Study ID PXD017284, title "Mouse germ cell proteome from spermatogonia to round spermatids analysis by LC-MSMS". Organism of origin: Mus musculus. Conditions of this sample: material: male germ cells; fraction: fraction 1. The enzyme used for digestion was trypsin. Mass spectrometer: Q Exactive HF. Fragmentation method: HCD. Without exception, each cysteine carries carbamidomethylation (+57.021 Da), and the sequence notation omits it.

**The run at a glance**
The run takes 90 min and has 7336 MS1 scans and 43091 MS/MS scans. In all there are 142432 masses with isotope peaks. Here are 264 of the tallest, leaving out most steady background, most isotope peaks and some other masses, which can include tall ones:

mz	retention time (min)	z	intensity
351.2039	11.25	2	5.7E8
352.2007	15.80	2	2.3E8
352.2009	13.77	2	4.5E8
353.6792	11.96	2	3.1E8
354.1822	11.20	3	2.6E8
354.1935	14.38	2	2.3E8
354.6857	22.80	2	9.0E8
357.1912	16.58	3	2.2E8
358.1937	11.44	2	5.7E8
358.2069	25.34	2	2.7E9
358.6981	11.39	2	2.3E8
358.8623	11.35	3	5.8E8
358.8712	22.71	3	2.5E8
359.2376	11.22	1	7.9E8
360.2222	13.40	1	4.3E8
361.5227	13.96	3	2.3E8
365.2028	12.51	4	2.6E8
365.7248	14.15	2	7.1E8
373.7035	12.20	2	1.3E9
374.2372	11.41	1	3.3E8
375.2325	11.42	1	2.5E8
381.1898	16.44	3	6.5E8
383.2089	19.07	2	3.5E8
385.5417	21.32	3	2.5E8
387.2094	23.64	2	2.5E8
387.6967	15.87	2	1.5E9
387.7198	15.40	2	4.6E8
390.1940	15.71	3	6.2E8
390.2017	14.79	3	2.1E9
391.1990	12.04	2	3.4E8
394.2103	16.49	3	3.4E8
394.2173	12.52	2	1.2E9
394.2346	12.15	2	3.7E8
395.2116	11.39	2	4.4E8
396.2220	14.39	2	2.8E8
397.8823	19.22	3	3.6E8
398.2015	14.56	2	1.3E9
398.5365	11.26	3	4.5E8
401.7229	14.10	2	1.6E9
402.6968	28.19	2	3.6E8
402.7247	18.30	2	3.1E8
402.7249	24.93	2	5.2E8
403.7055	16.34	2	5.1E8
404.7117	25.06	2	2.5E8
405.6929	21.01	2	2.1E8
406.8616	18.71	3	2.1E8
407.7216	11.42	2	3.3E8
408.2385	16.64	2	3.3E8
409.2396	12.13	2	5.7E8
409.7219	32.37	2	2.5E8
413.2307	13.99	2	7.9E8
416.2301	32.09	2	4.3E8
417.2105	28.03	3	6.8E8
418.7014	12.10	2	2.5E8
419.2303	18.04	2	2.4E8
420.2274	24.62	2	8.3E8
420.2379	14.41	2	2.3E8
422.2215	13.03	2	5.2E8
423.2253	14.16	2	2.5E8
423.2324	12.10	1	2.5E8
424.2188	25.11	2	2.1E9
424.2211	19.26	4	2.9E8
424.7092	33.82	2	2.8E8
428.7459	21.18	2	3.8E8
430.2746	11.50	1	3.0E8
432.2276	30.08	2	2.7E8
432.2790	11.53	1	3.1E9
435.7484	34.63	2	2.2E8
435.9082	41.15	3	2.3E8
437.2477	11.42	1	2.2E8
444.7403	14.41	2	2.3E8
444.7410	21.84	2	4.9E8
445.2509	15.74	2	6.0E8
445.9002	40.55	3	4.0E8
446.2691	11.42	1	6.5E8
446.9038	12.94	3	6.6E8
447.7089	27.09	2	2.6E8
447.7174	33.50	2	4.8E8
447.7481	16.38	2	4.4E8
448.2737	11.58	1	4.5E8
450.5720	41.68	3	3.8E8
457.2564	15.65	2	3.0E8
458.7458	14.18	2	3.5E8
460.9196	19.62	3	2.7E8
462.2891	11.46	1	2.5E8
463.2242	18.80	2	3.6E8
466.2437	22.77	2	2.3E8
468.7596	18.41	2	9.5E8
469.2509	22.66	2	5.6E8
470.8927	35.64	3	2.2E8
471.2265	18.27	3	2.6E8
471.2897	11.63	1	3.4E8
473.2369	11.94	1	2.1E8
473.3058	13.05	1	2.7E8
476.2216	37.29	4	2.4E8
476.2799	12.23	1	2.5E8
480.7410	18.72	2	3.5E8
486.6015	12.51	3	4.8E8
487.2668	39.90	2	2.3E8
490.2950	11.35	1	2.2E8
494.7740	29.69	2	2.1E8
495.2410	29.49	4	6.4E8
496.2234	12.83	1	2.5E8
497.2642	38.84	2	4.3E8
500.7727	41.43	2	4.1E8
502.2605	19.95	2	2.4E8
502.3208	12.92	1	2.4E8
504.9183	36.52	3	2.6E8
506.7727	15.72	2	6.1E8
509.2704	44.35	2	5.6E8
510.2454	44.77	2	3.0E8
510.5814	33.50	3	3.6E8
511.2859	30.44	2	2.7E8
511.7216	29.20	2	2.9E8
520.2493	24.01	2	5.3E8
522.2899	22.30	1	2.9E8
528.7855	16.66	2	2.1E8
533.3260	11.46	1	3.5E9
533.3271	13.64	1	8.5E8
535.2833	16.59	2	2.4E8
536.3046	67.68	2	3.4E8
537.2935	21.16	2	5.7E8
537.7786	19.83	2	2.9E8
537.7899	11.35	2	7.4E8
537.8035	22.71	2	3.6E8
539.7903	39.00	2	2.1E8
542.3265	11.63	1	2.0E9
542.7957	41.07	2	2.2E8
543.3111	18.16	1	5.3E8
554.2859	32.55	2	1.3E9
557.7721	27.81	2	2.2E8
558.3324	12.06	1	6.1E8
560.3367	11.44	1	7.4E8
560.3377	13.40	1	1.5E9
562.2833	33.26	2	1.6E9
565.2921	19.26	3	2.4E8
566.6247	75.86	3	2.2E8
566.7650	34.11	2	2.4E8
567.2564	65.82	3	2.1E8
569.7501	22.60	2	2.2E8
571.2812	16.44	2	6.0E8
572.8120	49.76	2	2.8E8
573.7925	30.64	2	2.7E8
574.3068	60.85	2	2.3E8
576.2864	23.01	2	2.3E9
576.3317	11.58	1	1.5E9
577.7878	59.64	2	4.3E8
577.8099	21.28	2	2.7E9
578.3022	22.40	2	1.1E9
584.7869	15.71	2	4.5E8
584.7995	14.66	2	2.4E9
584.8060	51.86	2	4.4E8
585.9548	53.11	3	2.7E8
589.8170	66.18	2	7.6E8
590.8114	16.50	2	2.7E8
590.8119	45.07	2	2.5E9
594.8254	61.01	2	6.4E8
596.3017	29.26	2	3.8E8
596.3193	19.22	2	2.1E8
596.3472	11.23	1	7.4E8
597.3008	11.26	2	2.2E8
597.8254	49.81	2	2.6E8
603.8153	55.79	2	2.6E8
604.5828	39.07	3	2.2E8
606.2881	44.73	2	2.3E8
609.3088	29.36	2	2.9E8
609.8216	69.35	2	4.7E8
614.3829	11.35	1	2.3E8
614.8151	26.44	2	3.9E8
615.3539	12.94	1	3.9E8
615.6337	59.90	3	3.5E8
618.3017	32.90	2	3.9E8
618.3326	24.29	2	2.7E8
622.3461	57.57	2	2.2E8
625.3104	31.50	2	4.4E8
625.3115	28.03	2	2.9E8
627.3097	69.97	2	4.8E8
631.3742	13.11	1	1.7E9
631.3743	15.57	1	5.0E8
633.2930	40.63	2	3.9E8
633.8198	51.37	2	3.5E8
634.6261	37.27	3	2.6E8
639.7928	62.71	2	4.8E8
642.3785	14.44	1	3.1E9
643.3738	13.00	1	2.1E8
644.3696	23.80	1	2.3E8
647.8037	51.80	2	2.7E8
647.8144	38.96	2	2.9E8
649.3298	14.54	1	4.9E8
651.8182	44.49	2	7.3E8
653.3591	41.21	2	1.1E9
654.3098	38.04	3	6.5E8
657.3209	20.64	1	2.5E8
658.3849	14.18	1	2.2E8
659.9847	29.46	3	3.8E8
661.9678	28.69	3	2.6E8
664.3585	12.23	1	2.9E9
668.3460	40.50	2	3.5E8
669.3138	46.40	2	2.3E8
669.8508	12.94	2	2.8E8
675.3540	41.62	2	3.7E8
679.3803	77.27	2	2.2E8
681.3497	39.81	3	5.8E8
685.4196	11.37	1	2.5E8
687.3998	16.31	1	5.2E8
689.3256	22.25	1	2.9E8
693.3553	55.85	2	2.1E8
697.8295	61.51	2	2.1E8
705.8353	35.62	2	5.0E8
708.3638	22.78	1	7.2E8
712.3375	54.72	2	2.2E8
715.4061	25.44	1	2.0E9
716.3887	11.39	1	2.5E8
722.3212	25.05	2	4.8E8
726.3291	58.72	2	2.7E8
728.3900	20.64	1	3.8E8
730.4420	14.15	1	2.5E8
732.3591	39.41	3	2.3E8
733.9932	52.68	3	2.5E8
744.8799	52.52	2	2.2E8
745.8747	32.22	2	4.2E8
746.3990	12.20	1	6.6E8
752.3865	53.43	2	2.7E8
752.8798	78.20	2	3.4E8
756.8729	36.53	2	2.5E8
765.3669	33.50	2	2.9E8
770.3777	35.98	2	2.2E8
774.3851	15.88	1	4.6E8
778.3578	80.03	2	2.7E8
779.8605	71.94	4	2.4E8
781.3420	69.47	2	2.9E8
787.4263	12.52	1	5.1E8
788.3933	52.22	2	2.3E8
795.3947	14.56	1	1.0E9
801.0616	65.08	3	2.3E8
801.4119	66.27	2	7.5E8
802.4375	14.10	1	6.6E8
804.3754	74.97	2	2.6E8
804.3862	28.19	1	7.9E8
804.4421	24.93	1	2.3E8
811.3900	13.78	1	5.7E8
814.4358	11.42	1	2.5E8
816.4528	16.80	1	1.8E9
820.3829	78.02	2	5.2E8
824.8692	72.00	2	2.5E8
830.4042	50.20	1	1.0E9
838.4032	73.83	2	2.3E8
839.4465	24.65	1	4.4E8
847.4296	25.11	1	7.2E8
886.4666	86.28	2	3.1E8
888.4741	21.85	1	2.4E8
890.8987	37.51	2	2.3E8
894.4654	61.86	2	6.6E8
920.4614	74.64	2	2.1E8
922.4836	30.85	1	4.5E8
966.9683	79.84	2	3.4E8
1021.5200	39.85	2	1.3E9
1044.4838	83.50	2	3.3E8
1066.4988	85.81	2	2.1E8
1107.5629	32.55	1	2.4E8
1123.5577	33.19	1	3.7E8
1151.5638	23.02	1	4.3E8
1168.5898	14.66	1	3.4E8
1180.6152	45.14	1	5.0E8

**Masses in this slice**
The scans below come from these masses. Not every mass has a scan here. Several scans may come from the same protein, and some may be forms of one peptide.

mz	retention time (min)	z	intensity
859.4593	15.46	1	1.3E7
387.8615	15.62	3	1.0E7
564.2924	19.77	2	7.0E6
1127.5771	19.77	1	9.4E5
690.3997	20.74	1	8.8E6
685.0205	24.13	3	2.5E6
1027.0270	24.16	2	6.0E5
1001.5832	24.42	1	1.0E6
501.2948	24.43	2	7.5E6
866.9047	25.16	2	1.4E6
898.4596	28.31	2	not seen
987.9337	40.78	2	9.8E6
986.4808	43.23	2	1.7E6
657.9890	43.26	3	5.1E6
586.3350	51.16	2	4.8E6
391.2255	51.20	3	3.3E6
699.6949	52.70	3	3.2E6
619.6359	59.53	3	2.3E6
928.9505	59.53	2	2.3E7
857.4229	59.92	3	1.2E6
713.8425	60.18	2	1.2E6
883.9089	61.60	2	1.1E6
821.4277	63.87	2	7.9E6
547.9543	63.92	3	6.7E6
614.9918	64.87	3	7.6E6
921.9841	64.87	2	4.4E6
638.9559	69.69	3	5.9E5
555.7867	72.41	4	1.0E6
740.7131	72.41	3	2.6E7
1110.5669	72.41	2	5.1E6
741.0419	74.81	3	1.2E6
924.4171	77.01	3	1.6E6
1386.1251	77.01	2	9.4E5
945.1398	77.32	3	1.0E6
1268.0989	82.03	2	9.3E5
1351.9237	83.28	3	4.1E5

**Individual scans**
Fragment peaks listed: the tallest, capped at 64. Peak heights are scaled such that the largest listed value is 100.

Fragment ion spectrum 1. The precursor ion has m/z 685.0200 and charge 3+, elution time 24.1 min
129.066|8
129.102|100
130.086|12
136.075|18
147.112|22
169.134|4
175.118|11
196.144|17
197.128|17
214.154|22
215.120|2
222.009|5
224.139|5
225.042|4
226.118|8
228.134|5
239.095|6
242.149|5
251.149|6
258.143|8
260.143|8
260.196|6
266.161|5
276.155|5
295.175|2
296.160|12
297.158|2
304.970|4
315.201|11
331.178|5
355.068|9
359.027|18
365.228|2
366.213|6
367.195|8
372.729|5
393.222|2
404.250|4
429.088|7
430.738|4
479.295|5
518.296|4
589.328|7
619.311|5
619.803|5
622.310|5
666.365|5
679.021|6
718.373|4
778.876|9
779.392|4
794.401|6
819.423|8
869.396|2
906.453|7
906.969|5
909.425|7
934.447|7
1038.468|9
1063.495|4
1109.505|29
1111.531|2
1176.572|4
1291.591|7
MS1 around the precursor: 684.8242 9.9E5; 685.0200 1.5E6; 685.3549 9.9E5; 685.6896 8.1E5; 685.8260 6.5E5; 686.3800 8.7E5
Ion assignments: 147.112 (y1 +K), 276.155 (y2 +E), 404.250 (y3 +K), 518.296 (y4 +N), 589.328 (y5 +A), 718.373 (y6 +E), 819.423 (y7 +T), 934.447 (y8 +D), 1063.495 (y9 +E), 1176.572 (y10 +L), 1291.591 (y11 +D), 778.876 (y13^2 +HK), 906.453 (y16^2 +AAI), 242.149 (b2 +QI), 129.102 (y1-H2O), 130.086 (y1-NH3), 258.143 (y2-H2O), 224.139 (b2-H2O), 295.175 (b3-H2O), 296.160 (b3-NH3), 366.213 (b4-H2O), 367.195 (b4-NH3), 479.295 (b5-H2O), 372.729 (b7-H2O^2), 430.738 (b8-NH3^2), 214.154 (a2), 679.021 (p-H2O^3), 393.222 (int. AAIH)
Putative peptide: QIAAIHKDLEDTEANKEK - 99%
Apparently also in the isolation window: MKAEDGENYAIK, charge 2, m/z 684.82; its peaks: 260.143 (b2), 260.196 (y2), 331.178 (b3), 794.401 (y7), 909.425 (y8), 1038.468 (y9), 1109.505 (y10)

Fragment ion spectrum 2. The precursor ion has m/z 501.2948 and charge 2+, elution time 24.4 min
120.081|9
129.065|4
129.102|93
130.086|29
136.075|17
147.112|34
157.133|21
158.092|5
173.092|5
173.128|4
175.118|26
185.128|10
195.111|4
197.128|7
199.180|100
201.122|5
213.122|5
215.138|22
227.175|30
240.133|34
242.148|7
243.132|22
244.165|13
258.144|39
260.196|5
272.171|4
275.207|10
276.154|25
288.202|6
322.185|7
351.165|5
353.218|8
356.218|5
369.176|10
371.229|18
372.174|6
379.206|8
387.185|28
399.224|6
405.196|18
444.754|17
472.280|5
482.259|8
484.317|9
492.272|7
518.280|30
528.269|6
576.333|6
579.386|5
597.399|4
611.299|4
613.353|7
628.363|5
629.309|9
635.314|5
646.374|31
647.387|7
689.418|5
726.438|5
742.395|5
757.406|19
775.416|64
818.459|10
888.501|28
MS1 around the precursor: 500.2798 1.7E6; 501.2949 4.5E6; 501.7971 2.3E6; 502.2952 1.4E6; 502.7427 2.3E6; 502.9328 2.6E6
Ion assignments: 147.112 (y1 +K), 276.154 (y2 +E), 405.196 (y3 +E), 518.280 (y4 +I), 646.374 (y5 +K), 775.416 (y6 +E), 888.501 (y7 +L), 444.754 (y7^2), 227.175 (b2 +LL), 356.218 (b3 +E), 597.399 (b5 +KI), 726.438 (b6 +E), 129.102 (y1-H2O), 130.086 (y1-NH3), 258.144 (y2-H2O), 387.185 (y3-H2O), 628.363 (y5-H2O), 757.406 (y6-H2O), 379.206 (y6-H2O^2), 579.386 (b5-H2O), 199.180 (a2), 215.138 (int. LE-CO), 243.132 (int. LE), 353.218 (int. LEK-H2O), 371.229 (int. LEK), 372.174 (int. IEE)
Putative peptide: LLEKIEEK - 99%

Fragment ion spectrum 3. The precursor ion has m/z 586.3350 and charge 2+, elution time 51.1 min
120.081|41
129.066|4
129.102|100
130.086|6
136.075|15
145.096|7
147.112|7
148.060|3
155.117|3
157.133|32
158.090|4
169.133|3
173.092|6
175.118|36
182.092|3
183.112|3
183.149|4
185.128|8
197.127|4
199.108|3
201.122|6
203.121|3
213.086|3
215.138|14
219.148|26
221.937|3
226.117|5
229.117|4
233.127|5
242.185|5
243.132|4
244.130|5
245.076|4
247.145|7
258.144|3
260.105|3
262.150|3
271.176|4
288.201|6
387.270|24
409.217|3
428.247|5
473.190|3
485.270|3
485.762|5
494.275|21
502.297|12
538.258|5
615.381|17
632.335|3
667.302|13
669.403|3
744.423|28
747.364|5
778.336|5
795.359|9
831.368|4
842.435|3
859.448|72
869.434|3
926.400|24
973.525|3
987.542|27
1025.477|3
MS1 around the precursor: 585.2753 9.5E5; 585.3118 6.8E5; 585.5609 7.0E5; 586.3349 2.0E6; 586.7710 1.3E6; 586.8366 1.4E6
Ion assignments: 175.118 (y1 +R), 288.201 (y2 +L), 387.270 (y3 +V), 502.297 (y4 +D), 615.381 (y5 +I), 744.423 (y6 +E), 859.448 (y7 +D), 987.542 (y8 +K), 494.275 (y8^2), 185.128 (b2 +AL), 428.247 (b4 +KD), 158.090 (y1-NH3), 271.176 (y2-NH3), 485.270 (y4-NH3), 485.762 (y8-NH3^2), 157.133 (a2), 201.122 (int. ID-CO), 215.138 (int. EI-CO), 229.117 (int. ID), 242.185 (int. LK), 243.132 (int. EI), 244.130 (int. KD), 245.076 (int. DE)
Putative peptide: ALKDEIDVLR - 99%
Apparently also in the isolation window: FVMQEEFSR, charge 2, m/z 586.77; its peaks: 247.145 (b2), 262.150 (y2), 409.217 (y3), 538.258 (y4), 667.302 (y5), 795.359 (y6), 926.400 (y7)

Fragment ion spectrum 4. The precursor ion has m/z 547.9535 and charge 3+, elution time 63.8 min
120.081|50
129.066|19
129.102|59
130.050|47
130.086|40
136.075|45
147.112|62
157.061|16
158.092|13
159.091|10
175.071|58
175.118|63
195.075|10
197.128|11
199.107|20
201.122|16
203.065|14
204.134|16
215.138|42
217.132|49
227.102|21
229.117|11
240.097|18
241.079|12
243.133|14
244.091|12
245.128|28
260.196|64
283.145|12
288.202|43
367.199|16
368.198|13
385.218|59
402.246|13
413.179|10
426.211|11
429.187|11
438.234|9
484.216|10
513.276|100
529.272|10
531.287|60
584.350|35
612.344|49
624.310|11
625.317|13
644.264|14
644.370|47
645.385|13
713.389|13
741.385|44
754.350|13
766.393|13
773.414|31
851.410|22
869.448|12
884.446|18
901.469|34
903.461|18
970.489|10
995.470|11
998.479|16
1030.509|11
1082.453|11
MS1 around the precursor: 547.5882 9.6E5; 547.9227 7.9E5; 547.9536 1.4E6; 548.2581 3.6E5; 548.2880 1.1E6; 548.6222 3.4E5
Ion assignments: 175.118 (y1 +R), 288.202 (y2 +L), 531.287 (y4 +NE), 644.370 (y5 +L), 773.414 (y6 +E), 901.469 (y7 +Q), 1030.509 (y8 +E), 385.218 (b3 +RLD), 513.276 (b4 +Q), 612.344 (b5 +V), 741.385 (b6 +E), 869.448 (b7 +Q), 998.479 (b8 +E), 158.092 (y1-NH3), 884.446 (y7-NH3), 584.350 (a5), 713.389 (a6), 970.489 (a8)
Putative peptide: RLDQVEQELNELR - 99%

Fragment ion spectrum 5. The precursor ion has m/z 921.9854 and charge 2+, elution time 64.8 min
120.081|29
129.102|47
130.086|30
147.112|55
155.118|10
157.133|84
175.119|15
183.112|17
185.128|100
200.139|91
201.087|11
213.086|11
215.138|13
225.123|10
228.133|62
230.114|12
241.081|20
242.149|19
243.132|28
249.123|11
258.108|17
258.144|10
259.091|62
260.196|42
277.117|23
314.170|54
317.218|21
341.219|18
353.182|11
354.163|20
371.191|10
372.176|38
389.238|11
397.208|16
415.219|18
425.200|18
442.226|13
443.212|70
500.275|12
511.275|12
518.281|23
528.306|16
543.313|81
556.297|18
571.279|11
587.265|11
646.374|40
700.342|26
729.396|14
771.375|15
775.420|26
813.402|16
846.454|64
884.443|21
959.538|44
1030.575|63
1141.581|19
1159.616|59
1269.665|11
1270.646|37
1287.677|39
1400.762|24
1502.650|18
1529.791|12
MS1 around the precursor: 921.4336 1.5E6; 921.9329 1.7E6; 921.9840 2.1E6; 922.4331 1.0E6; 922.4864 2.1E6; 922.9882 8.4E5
Ion assignments: 147.112 (y1 +K), 260.196 (y2 +L), 389.238 (y3 +E), 518.281 (y4 +E), 646.374 (y5 +K), 775.420 (y6 +E), 846.454 (y7 +A), 959.538 (y8 +I), 1030.575 (y9 +A), 1159.616 (y10 +E), 1287.677 (y11 +Q), 1400.762 (y12 +L), 1529.791 (y13 +E), 185.128 (b2 +AL), 314.170 (b3 +E), 443.212 (b4 +E), 556.297 (b5 +L), 813.402 (b7 +QE), 129.102 (y1-H2O), 130.086 (y1-NH3), 500.275 (y4-H2O), 1269.665 (y11-H2O), 1270.646 (y11-NH3), 425.200 (b4-H2O), 157.133 (a2), 415.219 (a4), 201.087 (int. EA), 215.138 (int. LE-CO), 225.123 (int. LE-H2O), 230.114 (int. QE-CO), 241.081 (int. EE-H2O), 242.149 (int. LQ), 243.132 (int. LE), 258.108 (int. QE), 258.144 (int. EK), 259.091 (int. EE), 353.182 (int. ELQ-H2O), 354.163 (int. LEE-H2O), 371.191 (int. ELQ), 372.176 (int. LEE), 442.226 (int. LQEA)
Putative peptide: ALEELQEAIAEKEELK - 99%
Apparently also in the isolation window: NLIDEDGNNQWPEGLK, charge 2, m/z 921.43; its peaks: 228.133 (b2), 317.218 (y3), 341.219 (b3), 543.313 (y5), 729.396 (y6)

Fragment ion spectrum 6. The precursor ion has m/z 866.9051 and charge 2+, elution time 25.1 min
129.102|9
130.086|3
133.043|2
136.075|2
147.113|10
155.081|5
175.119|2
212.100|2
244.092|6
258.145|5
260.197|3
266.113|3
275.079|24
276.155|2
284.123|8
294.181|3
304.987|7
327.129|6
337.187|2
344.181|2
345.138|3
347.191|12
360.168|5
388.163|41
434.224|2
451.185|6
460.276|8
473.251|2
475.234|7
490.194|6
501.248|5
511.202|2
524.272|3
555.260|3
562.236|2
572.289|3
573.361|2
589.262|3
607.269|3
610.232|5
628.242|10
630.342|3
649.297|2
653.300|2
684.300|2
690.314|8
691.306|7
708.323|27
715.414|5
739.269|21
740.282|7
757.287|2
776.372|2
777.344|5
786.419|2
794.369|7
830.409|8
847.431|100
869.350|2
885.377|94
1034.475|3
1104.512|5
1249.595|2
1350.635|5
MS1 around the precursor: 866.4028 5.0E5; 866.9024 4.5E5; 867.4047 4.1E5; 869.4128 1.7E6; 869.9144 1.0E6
Ion assignments: 147.113 (y1 +K), 475.234 (y4 +PAC), 649.297 (y6 +SS), 1249.595 (y12), 1350.635 (y13 +T), 155.081 (b2 +GP), 284.123 (b3 +E), 129.102 (y1-H2O), 130.086 (y1-NH3), 360.168 (y3-H2O), 266.113 (b3-H2O), 133.043 (immonium C(cam))
Putative peptide: GPEVTSQGVQTSSPACK - 90%

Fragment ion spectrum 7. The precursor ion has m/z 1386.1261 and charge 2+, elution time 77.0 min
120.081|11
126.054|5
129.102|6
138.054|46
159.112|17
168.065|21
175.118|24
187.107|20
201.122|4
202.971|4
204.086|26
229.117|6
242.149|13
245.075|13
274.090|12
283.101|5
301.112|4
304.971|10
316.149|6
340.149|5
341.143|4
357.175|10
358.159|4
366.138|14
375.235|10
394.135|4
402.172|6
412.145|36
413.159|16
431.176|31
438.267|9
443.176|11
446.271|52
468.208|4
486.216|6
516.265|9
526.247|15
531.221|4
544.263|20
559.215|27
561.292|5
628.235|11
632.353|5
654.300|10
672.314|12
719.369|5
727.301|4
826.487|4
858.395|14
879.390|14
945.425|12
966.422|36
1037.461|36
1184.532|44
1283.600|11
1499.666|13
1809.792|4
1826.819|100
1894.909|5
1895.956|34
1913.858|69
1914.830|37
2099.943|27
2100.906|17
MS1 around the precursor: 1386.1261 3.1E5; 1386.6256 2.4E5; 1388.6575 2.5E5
Ion assignments: 175.118 (y1 +R), 375.235 (y3 +SI), 446.271 (y4 +A), 561.292 (y5 +D), 719.369 (y7 +SA), 879.390 (y8 +C), 966.422 (y9 +S), 1037.461 (y10 +A), 1184.532 (y11 +F), 1283.600 (y12 +V), 1499.666 (y14 +DT), 1826.819 (y17 +PTE), 1913.858 (y18 +S), 2099.943 (y19 +W), 187.107 (b2 +SV), 316.149 (b3 +E), 431.176 (b4 +D), 544.263 (b5 +L), 672.314 (b6 +Q), 858.395 (b7 +W), 945.425 (b8 +S), 1809.792 (y17-NH3), 413.159 (b4-H2O), 526.247 (b5-H2O), 654.300 (b6-H2O), 159.112 (a2), 516.265 (a5), 201.122 (int. TV), 229.117 (int. VE), 242.149 (int. LQ), 245.075 (int. ED), 340.149 (int. EDL-H2O), 357.175 (int. DLQ), 358.159 (int. EDL), 402.172 (int. QWS), 443.176 (int. PTED), 486.216 (int. EDLQ), 120.081 (immonium F)
Putative peptide: SVEDLQWSPTEDTVFASCSADASIR - 99%

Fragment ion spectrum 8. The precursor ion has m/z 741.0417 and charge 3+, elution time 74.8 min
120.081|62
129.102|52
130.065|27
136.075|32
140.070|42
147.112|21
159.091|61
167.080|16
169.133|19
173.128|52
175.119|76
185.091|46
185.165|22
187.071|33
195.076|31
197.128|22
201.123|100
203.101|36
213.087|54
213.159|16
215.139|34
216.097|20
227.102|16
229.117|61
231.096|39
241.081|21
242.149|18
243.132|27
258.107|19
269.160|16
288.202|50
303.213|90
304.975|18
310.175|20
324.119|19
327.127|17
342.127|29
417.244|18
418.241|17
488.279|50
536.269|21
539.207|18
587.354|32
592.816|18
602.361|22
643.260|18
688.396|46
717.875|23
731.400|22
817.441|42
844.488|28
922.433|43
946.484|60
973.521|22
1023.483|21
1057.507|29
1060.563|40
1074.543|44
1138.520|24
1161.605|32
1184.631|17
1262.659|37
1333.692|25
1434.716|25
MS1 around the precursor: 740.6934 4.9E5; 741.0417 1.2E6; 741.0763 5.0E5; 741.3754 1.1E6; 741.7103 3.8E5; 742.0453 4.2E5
Ion assignments: 175.119 (y1 +R), 303.213 (y2 +K), 418.241 (y3 +N(+0.98)), 602.361 (y5 +AI), 731.400 (y6 +E), 844.488 (y7 +L), 973.521 (y8 +E), 1060.563 (y9 +S), 1161.605 (y10 +T), 1262.659 (y11 +T), 1333.692 (y12 +A), 717.875 (y13^2 +T), 231.096 (b2 +ET), 213.087 (b2-H2O), 342.127 (b3-H2O), 203.101 (a2), 216.097 (int. GGT)
Putative peptide: ETEGGTVLTATTSELEAIN(+0.98)KR - 99%

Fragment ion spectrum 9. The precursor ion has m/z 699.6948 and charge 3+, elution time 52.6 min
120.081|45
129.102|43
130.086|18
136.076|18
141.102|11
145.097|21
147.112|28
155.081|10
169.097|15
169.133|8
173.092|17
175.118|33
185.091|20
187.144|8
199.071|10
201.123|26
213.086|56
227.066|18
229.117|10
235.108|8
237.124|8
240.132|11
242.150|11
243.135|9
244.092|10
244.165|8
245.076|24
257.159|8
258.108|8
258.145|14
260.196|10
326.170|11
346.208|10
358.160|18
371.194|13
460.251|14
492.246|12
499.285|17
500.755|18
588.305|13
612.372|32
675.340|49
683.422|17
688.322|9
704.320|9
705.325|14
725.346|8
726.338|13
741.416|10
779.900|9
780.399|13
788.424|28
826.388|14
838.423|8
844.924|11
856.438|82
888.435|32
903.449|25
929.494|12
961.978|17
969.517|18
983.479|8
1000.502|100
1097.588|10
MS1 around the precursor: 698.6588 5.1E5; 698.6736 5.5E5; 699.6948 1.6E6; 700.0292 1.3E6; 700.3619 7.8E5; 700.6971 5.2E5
Ion assignments: 147.112 (y1 +K), 346.208 (y3 +AQ), 460.251 (y4 +N), 588.305 (y5 +Q), 675.340 (y6 +S), 788.424 (y7 +I), 903.449 (y8 +D), 1000.502 (y9 +P), 500.755 (y9^2), 257.159 (b2 +KQ), 499.285 (b4 +EL), 612.372 (b5 +I), 741.416 (b6 +E), 856.438 (b7 +D), 969.517 (b8 +L), 1097.588 (b9 +Q), 129.102 (y1-H2O), 130.086 (y1-NH3), 258.145 (y2-NH3), 983.479 (y9-NH3), 492.246 (y9-NH3^2), 240.132 (b2-NH3), 120.081 (b2-H2O^2), 185.091 (b3-NH3^2), 838.423 (b7-H2O), 201.123 (int. IS), 213.086 (int. PD), 227.066 (int. ED-H2O), 229.117 (int. DL), 242.150 (int. LQ), 243.135 (int. EL), 245.076 (int. ED), 258.108 (int. QE), 326.170 (int. PDI), 358.160 (int. IED), 371.194 (int. QEL)
Putative peptide: KQELIEDLQPDISQNAQK - 99%

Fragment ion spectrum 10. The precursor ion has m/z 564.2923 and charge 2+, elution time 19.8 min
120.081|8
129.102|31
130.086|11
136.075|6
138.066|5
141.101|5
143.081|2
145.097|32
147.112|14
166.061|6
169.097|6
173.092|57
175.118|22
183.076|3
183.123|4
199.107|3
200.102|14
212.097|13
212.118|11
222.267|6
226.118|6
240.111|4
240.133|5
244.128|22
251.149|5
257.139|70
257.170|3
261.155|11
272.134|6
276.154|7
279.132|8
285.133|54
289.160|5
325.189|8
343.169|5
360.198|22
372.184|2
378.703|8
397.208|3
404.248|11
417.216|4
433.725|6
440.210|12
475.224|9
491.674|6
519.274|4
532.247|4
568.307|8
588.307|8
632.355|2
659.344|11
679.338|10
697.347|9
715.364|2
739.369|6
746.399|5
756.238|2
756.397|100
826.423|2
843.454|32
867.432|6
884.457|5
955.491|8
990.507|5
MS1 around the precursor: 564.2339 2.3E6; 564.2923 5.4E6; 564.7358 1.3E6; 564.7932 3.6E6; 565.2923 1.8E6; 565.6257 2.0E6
Ion assignments: 175.118 (y1 +R), 289.160 (y2 +N), 360.198 (y3 +A), 475.224 (y4 +D), 588.307 (y5 +L), 659.344 (y6 +A), 756.397 (y7 +P), 378.703 (y7^2), 884.457 (y8 +Q), 955.491 (y9 +A), 173.092 (b2 +TA), 244.128 (b3 +A), 372.184 (b4 +Q), 272.134 (y2-NH3), 343.169 (y3-NH3), 739.369 (y7-NH3), 867.432 (y8-NH3), 433.725 (y8-H2O^2), 226.118 (b3-H2O), 145.097 (a2), 141.101 (int. PA-CO), 143.081 (int. AA), 169.097 (int. PA), 200.102 (int. AQ), 397.208 (int. PALD)
Putative peptide: TAAQPALDANR - 99%

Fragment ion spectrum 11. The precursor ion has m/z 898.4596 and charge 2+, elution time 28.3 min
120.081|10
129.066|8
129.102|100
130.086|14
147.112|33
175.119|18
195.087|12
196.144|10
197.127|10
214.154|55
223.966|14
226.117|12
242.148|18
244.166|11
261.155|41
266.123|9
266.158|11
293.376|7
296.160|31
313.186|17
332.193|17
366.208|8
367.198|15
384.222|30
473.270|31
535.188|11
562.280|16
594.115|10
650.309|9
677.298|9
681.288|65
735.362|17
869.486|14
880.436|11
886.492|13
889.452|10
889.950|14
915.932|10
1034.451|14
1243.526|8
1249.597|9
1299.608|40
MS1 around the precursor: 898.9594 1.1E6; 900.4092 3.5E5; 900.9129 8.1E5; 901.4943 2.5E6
Compared with scan 1, the neutral mass is about 257.13 Da lighter. Recurring here: scan 1's b2 and y1. Shifted by that mass, divided by the ion's charge: scan 1's y4 to 261.155 (y2 here), y5 to 332.193 (y3 here), y7 to 562.280 (y5 here), y11 to 1034.451 (y9 here), y13^2 to 650.309 (y11^2 here).
Ion assignments: 147.112 (y1 +K), 261.155 (y2 +N), 332.193 (y3 +A), 562.280 (y5 +TE), 1034.451 (y9), 1299.608 (y11 +HK), 650.309 (y11^2), 242.148 (b2 +QI), 313.186 (b3 +A), 384.222 (b4 +A), 129.102 (y1-H2O), 130.086 (y1-NH3), 296.160 (b3-NH3), 366.208 (b4-H2O), 367.198 (b4-NH3), 214.154 (a2), 889.452 (p-H2O^2), 889.950 (p-NH3^2), 266.158 (int. HK)
Putative peptide: QIAAIHKDLEDTEANK - 99%

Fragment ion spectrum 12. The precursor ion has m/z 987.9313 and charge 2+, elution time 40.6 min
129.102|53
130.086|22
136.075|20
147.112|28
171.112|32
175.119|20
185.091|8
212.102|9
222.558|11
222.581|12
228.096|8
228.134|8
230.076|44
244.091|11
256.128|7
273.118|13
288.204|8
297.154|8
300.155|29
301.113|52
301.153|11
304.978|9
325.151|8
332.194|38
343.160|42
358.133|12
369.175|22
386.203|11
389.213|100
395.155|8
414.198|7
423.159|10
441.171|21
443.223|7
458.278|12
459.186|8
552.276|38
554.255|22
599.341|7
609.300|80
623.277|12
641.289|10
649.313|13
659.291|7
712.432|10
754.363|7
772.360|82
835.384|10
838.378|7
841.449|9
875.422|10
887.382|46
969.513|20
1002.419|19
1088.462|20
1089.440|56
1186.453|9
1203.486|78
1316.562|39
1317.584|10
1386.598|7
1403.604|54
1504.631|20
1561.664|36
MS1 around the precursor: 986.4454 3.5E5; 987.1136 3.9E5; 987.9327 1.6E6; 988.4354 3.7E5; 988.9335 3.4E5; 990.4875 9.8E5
Ion assignments: 147.112 (y1 +K), 332.194 (y3 +GQ), 389.213 (y4 +G), 552.276 (y5 +Y), 609.300 (y6 +G), 772.360 (y7 +Y), 887.382 (y8 +D), 1002.419 (y9 +N(+0.98)), 1089.440 (y10 +S), 1203.486 (y11 +N), 1316.562 (y12 +L), 1403.604 (y13 +S), 1504.631 (y14 +T), 1561.664 (y15 +G), 171.112 (b2 +IG), 228.134 (b3 +G), 343.160 (b4 +D), 414.198 (b5 +A), 659.291 (b8 +GTS), 129.102 (y1-H2O), 130.086 (y1-NH3), 1186.453 (y11-NH3), 1386.598 (y13-NH3), 325.151 (b4-H2O), 554.255 (b7-H2O), 641.289 (b8-H2O), 754.363 (b9-H2O), 386.203 (a5), 230.076 (int. GGD), 244.091 (int. GDA), 301.113 (int. GGDA), 136.075 (immonium Y)
Putative peptide: IGGDAGTSLNSN(+0.98)DYGYGGQK - 95%

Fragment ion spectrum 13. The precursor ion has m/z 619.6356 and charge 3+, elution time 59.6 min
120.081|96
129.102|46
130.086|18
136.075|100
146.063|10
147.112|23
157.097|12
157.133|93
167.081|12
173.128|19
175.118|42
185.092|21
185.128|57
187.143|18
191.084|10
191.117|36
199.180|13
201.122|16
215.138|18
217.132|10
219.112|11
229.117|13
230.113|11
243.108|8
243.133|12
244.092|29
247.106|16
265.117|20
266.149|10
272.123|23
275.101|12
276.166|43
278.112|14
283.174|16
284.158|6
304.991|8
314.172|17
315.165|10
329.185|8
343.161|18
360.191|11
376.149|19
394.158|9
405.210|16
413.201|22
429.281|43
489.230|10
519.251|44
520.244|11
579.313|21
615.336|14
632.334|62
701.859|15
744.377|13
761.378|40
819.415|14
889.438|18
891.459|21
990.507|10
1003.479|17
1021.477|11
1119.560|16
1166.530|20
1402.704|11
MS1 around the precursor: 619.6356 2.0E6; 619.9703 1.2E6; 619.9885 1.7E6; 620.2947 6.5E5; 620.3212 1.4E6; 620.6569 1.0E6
Ion assignments: 175.118 (y1 +R), 276.166 (y2 +T), 405.210 (y3 +E), 519.251 (y4 +N), 632.334 (y5 +L), 761.378 (y6 +E), 889.438 (y7 +Q), 1003.479 (y8 +N), 1166.530 (y9 +Y), 185.128 (b2 +AL), 314.172 (b3 +E), 157.133 (a2), 376.149 (int. EYT-H2O), 394.158 (int. EYT), 136.075 (immonium Y)
Putative peptide: ALEYTIYNQELNETR - 99%

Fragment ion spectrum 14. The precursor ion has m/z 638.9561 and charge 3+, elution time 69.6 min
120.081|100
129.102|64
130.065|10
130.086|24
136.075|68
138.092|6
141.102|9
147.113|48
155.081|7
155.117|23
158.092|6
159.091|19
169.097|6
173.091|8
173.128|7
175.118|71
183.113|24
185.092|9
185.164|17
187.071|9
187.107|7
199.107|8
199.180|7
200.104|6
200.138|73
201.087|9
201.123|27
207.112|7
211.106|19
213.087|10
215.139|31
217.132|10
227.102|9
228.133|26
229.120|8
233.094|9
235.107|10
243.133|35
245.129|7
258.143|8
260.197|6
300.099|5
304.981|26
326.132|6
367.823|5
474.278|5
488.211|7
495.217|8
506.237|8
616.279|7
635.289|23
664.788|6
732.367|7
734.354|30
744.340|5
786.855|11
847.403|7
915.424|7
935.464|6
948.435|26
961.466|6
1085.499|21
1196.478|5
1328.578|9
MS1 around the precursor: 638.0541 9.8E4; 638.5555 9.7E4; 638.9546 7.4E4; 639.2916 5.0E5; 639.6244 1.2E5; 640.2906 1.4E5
Ion assignments: 175.118 (y1 +R), 474.278 (y3 +LW), 732.367 (y5 +EE), 847.403 (y6 +D), 948.435 (y7 +T), 1085.499 (y8 +H), 1328.578 (y10 +NE), 664.788 (y10^2), 786.855 (y12^2 +PF), 228.133 (b2 +NL), 158.092 (y1-NH3), 211.106 (b2-NH3), 326.132 (b3-NH3), 200.138 (a2), 488.211 (int. PFNE), 120.081 (immonium F), 159.091 (immonium W)
Putative peptide: NLDPFNEHTDEELWR - 99%

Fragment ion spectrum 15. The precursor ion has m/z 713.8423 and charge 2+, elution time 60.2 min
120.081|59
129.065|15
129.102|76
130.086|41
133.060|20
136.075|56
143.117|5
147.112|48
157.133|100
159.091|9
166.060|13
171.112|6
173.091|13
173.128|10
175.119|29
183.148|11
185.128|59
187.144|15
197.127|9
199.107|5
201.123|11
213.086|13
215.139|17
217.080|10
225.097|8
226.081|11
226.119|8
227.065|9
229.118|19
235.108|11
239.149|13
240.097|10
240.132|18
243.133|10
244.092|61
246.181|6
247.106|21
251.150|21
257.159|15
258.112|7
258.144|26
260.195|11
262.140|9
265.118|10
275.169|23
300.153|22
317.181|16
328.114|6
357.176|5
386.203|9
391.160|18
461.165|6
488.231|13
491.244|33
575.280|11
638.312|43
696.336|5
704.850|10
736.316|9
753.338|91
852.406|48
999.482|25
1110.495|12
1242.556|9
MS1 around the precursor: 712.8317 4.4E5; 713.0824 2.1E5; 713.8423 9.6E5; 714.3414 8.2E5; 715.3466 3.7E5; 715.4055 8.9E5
Ion assignments: 147.112 (y1 +K), 275.169 (y2 +Q), 491.244 (y4 +SE), 638.312 (y5 +F), 753.338 (y6 +N(+0.98)), 852.406 (y7 +V), 999.482 (y8 +F), 1242.556 (y10 +DQ), 185.128 (b2 +AL), 300.153 (b3 +D), 575.280 (b5 +QF), 129.102 (y1-H2O), 130.086 (y1-NH3), 257.159 (y2-H2O), 258.144 (y2-NH3), 386.203 (y3-H2O), 736.316 (y6-NH3), 157.133 (a2), 201.123 (int. LD-CO), 217.080 (int. SE), 229.118 (int. LD), 235.108 (int. FS), 244.092 (int. DQ), 357.176 (int. LDQ), 391.160 (int. DQF), 120.081 (immonium F)
Putative peptide: ALDQFVN(+0.98)FSEQK - 99%

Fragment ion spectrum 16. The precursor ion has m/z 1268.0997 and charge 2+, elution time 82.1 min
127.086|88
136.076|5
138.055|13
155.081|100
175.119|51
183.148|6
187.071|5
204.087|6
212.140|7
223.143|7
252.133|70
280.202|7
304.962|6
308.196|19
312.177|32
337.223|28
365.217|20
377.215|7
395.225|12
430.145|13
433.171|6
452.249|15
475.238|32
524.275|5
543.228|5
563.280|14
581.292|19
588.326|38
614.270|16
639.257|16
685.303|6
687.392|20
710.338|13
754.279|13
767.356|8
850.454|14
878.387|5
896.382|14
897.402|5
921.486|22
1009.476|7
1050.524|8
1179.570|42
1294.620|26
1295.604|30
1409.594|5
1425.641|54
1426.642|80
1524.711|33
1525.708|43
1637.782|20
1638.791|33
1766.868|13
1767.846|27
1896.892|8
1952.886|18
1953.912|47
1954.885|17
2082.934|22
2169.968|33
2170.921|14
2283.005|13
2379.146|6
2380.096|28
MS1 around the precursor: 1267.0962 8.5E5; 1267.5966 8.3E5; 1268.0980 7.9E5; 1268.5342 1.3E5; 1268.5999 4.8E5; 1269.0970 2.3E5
Ion assignments: 175.119 (y1 +R), 312.177 (y2 +H), 475.238 (y3 +Y), 588.326 (y4 +L), 687.392 (y5 +V), 850.454 (y6 +Y), 921.486 (y7 +A), 1050.524 (y8 +E), 1179.570 (y9 +E), 1294.620 (y10 +D), 1425.641 (y11 +M), 1524.711 (y12 +V), 1637.782 (y13 +L), 1952.886 (y16 +GEE), 2379.146 (y20), 155.081 (b2 +GP), 252.133 (b3 +P), 365.217 (b4 +L), 452.249 (b5 +S), 581.292 (b6 +E), 767.356 (b8 +GE), 896.382 (b9 +E), 1009.476 (b10 +L), 563.280 (b6-H2O), 878.387 (b9-H2O), 127.086 (a2), 337.223 (a4), 187.071 (int. EG), 308.196 (int. PPL), 395.225 (int. PPLS), 136.076 (immonium Y), 1426.642 (y11+i), 1525.708 (y12+i), 1638.791 (y13+i)
Putative peptide: GPPLSEGEELVMDEEAYVLYHR selected as M+2 - 99%

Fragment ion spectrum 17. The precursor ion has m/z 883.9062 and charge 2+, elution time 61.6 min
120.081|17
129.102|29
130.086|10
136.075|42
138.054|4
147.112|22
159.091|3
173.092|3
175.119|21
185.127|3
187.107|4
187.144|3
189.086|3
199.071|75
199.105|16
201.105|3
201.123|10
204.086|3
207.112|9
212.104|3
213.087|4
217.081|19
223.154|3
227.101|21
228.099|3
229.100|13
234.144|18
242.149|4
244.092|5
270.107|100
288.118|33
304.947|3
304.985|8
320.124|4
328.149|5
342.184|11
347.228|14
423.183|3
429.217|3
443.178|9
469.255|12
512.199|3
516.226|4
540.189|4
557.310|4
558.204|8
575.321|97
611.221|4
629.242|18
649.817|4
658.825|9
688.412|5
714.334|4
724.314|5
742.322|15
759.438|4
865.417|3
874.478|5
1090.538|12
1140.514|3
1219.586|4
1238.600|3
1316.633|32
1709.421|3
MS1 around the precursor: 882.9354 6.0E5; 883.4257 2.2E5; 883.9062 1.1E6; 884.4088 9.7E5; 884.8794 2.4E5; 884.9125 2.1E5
Ion assignments: 147.112 (y1 +K), 234.144 (y2 +S), 347.228 (y3 +I), 575.321 (y5 +PM), 688.412 (y6 +I), 759.438 (y7 +A), 874.478 (y8 +D), 1090.538 (y10 +TN(+0.98)), 1219.586 (y11 +E), 1316.633 (y12 +P), 658.825 (y12^2), 217.081 (b2 +DT), 288.118 (b3 +A), 129.102 (y1-H2O), 130.086 (y1-NH3), 557.310 (y5-H2O), 649.817 (y12-H2O^2), 199.071 (b2-H2O), 270.107 (b3-H2O), 189.086 (a2), 173.092 (int. TA), 185.127 (int. AI), 201.105 (int. PM-CO), 201.123 (int. IS), 227.101 (int. PE), 229.100 (int. PM), 328.149 (int. PET), 342.184 (int. IPM), 429.217 (int. PMIS), 443.178 (int. PETN(+0.98)), 558.204 (int. PETN(+0.98)D), 629.242 (int. PETN(+0.98)DA), 136.075 (immonium Y)
Putative peptide: DTAYPETN(+0.98)DAIPMISK - 98%

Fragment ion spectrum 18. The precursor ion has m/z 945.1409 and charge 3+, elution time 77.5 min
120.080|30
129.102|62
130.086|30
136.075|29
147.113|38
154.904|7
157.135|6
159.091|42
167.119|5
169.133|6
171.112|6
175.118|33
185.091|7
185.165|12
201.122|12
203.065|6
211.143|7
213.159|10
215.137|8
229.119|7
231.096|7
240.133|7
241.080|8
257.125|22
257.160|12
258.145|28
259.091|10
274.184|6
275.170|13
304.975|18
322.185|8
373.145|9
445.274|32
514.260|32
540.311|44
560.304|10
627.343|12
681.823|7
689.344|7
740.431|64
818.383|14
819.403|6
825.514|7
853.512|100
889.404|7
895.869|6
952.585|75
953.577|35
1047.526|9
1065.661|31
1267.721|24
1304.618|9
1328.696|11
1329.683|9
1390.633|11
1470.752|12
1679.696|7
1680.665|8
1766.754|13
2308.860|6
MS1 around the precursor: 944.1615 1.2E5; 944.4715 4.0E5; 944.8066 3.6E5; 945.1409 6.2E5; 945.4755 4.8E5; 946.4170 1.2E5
Ion assignments: 147.113 (y1 +K), 275.170 (y2 +Q), 445.274 (y4 +GL), 560.304 (y5 +N(+0.98)), 689.344 (y6 +E), 818.383 (y7 +E), 1047.526 (y9 +TK), 681.823 (y12^2 +GEE), 1679.696 (y15 +DSD), 1766.754 (y16 +S), 514.260 (b4), 627.343 (b5 +L), 740.431 (b6 +L), 853.512 (b7 +I), 952.585 (b8 +V), 1065.661 (b9 +I), 1267.721 (b11 +SD), 129.102 (y1-H2O), 130.086 (y1-NH3), 257.160 (y2-H2O), 258.145 (y2-NH3), 825.514 (a7), 171.112 (int. GL), 185.165 (int. IV-CO), 201.122 (int. IS), 203.065 (int. SD), 213.159 (int. IV), 229.119 (int. DL), 231.096 (int. ET), 241.080 (int. EE-H2O), 259.091 (int. EE)
Putative peptide: RLEDLLIVISDSDGEETKEEN(+0.98)GLQK selected as M+2 - 90%

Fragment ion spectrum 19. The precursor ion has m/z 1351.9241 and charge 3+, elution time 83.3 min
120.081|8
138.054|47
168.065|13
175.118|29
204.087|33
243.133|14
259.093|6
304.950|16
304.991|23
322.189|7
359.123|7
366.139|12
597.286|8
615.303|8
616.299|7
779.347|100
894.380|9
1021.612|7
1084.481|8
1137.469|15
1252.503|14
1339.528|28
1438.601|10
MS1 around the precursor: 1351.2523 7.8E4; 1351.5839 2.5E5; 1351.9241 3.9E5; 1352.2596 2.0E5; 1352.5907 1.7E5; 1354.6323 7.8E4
Ion assignments: 175.118 (y1 +R), 322.189 (y2 +F), 779.347 (y6), 894.380 (y7 +D), 1137.469 (y9 +GW), 1252.503 (y10 +N(+0.98)), 1339.528 (y11 +S), 1438.601 (y12 +V), 615.303 (b5), 1084.481 (b9), 597.286 (b5-H2O), 243.133 (int. LE), 259.093 (int. EE), 120.081 (immonium F)
Putative peptide: EKDLEPWDAGELTASEELELENDVSN(+0.98)GWDPNDMFR selected as M+2 - 90%

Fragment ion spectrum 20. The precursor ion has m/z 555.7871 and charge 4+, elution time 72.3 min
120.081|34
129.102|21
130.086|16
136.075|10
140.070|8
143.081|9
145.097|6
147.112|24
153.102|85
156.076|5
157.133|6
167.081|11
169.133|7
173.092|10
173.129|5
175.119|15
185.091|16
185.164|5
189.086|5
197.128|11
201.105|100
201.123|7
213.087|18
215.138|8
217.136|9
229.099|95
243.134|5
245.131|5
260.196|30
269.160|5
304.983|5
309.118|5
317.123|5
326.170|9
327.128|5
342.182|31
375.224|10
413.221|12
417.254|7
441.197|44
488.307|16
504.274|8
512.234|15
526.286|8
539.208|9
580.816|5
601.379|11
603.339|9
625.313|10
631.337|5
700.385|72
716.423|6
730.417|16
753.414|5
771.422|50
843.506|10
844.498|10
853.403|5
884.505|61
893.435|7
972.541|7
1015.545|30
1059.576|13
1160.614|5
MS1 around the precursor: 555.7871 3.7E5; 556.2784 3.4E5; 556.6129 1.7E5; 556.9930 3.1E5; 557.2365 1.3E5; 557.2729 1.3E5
Against scan 8, this peptide measures about 0.98 Da lighter. Recurring here: that scan's y1. Moved by the same mass: that scan's y3 to 417.254, y5 to 601.379, y6 to 730.417, y7 to 843.506, y8 to 972.541.
Ion assignments: 175.119 (y1 +R), 417.254 (y3 +NK), 601.379 (y5 +AI), 730.417 (y6 +E), 843.506 (y7 +L), 972.541 (y8 +E), 1059.576 (y9 +S), 1160.614 (y10 +T), 580.816 (y10^2), 631.337 (y11^2 +T), 213.087 (b2-H2O)
Putative peptide: ETEGGTVLTATTSELEAINKR - 90%

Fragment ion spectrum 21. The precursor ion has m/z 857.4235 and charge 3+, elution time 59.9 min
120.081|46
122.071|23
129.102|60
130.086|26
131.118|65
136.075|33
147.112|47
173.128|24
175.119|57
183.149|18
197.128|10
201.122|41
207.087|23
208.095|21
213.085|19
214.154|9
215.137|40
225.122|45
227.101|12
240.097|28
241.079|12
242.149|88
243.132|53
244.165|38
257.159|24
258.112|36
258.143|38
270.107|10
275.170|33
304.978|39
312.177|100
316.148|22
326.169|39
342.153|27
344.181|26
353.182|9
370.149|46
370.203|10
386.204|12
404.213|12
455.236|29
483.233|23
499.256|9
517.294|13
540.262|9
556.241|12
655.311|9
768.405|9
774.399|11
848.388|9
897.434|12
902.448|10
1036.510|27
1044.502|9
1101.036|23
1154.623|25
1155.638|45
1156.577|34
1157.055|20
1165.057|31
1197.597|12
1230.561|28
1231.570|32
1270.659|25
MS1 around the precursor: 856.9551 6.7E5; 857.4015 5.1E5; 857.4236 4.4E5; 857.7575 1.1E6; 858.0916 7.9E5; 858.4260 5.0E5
Ion assignments: 147.112 (y1 +K), 275.170 (y2 +Q), 404.213 (y3 +E), 517.294 (y4 +L), 774.399 (y6 +EQ), 902.448 (y7 +Q), 1036.510 (y17^2), 1101.036 (y18^2 +E), 1165.057 (y19^2 +Q), 242.149 (b2 +LQ), 370.203 (b3 +Q), 499.256 (b4 +E), 129.102 (y1-H2O), 130.086 (y1-NH3), 257.159 (y2-H2O), 258.143 (y2-NH3), 386.204 (y3-H2O), 225.122 (b2-NH3), 353.182 (b3-NH3), 214.154 (a2)
Putative peptide: LQQEGTENERIEQLQEQLEQK - 90%

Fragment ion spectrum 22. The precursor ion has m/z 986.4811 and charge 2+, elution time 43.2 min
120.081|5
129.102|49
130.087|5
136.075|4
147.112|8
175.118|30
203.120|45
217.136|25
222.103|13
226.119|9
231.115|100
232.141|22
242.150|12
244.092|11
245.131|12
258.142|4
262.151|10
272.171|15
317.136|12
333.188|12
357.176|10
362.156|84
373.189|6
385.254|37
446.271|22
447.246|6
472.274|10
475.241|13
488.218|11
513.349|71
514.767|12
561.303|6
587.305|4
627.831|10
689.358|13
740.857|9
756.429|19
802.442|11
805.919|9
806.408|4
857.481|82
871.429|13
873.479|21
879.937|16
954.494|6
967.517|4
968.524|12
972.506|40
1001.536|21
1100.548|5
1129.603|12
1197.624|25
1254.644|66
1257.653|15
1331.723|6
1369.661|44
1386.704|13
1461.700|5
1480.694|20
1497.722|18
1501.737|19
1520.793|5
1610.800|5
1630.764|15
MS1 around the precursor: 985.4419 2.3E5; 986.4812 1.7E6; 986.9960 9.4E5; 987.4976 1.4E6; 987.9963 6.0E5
Ion assignments: 175.118 (y1 +R), 385.254 (y3 +PL), 513.349 (y4 +K), 756.429 (y7 +GAD), 857.481 (y8 +T), 972.506 (y9 +N(+0.98)), 1197.624 (y11 +PQ), 1254.644 (y12 +G), 627.831 (y12^2), 1369.661 (y13 +D), 1497.722 (y14 +Q), 1610.800 (y15 +I), 805.919 (y15^2), 871.429 (y16^2 +M), 231.115 (b2 +MV), 362.156 (b3 +M), 475.241 (b4 +I), 954.494 (y9-H2O), 1480.694 (y14-NH3), 740.857 (y14-NH3^2), 203.120 (a2), 447.246 (a4), 217.136 (int. MI-CO), 226.119 (int. PQ), 242.150 (int. IQ), 244.092 (int. QD), 245.131 (int. MI), 357.176 (int. IQD), 373.189 (int. MIQ), 488.218 (int. MIQD)
Putative peptide: MVMIQDGPQN(+0.98)TGADKPLR - 99%

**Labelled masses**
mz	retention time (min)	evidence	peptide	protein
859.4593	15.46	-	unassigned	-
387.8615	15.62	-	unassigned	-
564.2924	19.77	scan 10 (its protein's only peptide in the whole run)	TAAQPALDANR	Uimc1 (rests on one peptide)
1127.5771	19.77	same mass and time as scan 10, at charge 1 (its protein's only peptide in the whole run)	TAAQPALDANR	Uimc1 (rests on one peptide)
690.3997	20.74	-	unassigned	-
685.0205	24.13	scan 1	QIAAIHKDLEDTEANKEK	Smc3
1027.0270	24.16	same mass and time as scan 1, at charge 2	QIAAIHKDLEDTEANKEK	Smc3
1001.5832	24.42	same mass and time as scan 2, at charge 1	LLEKIEEK	Smc3
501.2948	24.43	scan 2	LLEKIEEK	Smc3
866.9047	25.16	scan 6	GPEVTSQGVQTSSPACK	Atxn2
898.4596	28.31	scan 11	QIAAIHKDLEDTEANK	Smc3
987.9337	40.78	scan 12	IGGDAGTSLNSN(+0.98)DYGYGGQK	Fubp1
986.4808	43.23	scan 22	MVMIQDGPQN(+0.98)TGADKPLR	Fubp1
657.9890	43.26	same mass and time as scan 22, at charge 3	MVMIQDGPQN(+0.98)TGADKPLR	Fubp1
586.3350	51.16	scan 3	ALKDEIDVLR	Hook1
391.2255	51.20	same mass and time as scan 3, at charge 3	ALKDEIDVLR	Hook1
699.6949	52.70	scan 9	KQELIEDLQPDISQNAQK	Hook1
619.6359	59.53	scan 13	ALEYTIYNQELNETR	Smc3
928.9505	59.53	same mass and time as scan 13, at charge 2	ALEYTIYNQELNETR	Smc3
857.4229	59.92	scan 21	LQQEGTENERIEQLQEQLEQK	Hook1
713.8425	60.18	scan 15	ALDQFVN(+0.98)FSEQK	Smc3
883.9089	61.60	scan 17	DTAYPETN(+0.98)DAIPMISK	Smc3
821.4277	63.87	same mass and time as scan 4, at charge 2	RLDQVEQELNELR	Smc3
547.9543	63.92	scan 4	RLDQVEQELNELR	Smc3
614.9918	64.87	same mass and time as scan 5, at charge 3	ALEELQEAIAEKEELK	Hook1
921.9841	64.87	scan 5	ALEELQEAIAEKEELK	Hook1
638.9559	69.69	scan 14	NLDPFNEHTDEELWR	Abcc4
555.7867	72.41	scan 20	ETEGGTVLTATTSELEAINKR	Smc3
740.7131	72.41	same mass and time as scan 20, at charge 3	ETEGGTVLTATTSELEAINKR	Smc3
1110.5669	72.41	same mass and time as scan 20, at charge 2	ETEGGTVLTATTSELEAINKR	Smc3
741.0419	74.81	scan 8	ETEGGTVLTATTSELEAIN(+0.98)KR	Smc3
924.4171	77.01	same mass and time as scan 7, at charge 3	SVEDLQWSPTEDTVFASCSADASIR	Grwd1
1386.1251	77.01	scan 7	SVEDLQWSPTEDTVFASCSADASIR	Grwd1
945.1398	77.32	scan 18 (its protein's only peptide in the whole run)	RLEDLLIVISDSDGEETKEEN(+0.98)GLQK selected as M+2	Uimc1 (rests on one peptide)
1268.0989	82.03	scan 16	GPPLSEGEELVMDEEAYVLYHR selected as M+2	Grwd1
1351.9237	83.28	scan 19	EKDLEPWDAGELTASEELELENDVSN(+0.98)GWDPNDMFR selected as M+2	Atxn2

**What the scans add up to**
- Scans 1, 2, 4, 8, 11, 13, 15, 17 and 20: 8 peptides of Structural maintenance of chromosomes protein 3 (Smc3, Q9CW03). These scans cover residues 222-236, 333-340, 412-429, 597-612, 839-872 and 986-997 of its 1217 residues.
- Scans 3, 5, 9 and 21: 4 peptides of Protein Hook homolog 1 (Hook1, Q8BIL5). These scans cover residues 183-198, 301-310, 479-499 and 567-584 of its 728 residues.
- Scans 6 and 19: 2 peptides of Ataxin-2 (Atxn2, O70305). These scans cover residues 338-372 and 848-864 of its 1285 residues.
- Scans 7 and 16: 2 peptides of Glutamate-rich WD repeat-containing protein 1 (Grwd1, Q810D6). These scans cover residues 38-59 and 263-287 of its 446 residues.
- Scans 10 and 18: 2 peptides of BRCA1-A complex subunit RAP80 (Uimc1, Q5U5Q9). These scans cover residues 35-59 and 557-567 of its 727 residues.
- Scans 12 and 22: 2 peptides of Far upstream element-binding protein 1 (Fubp1, Q91WJ8). These scans cover residues 41-60 and 215-232 of its 651 residues.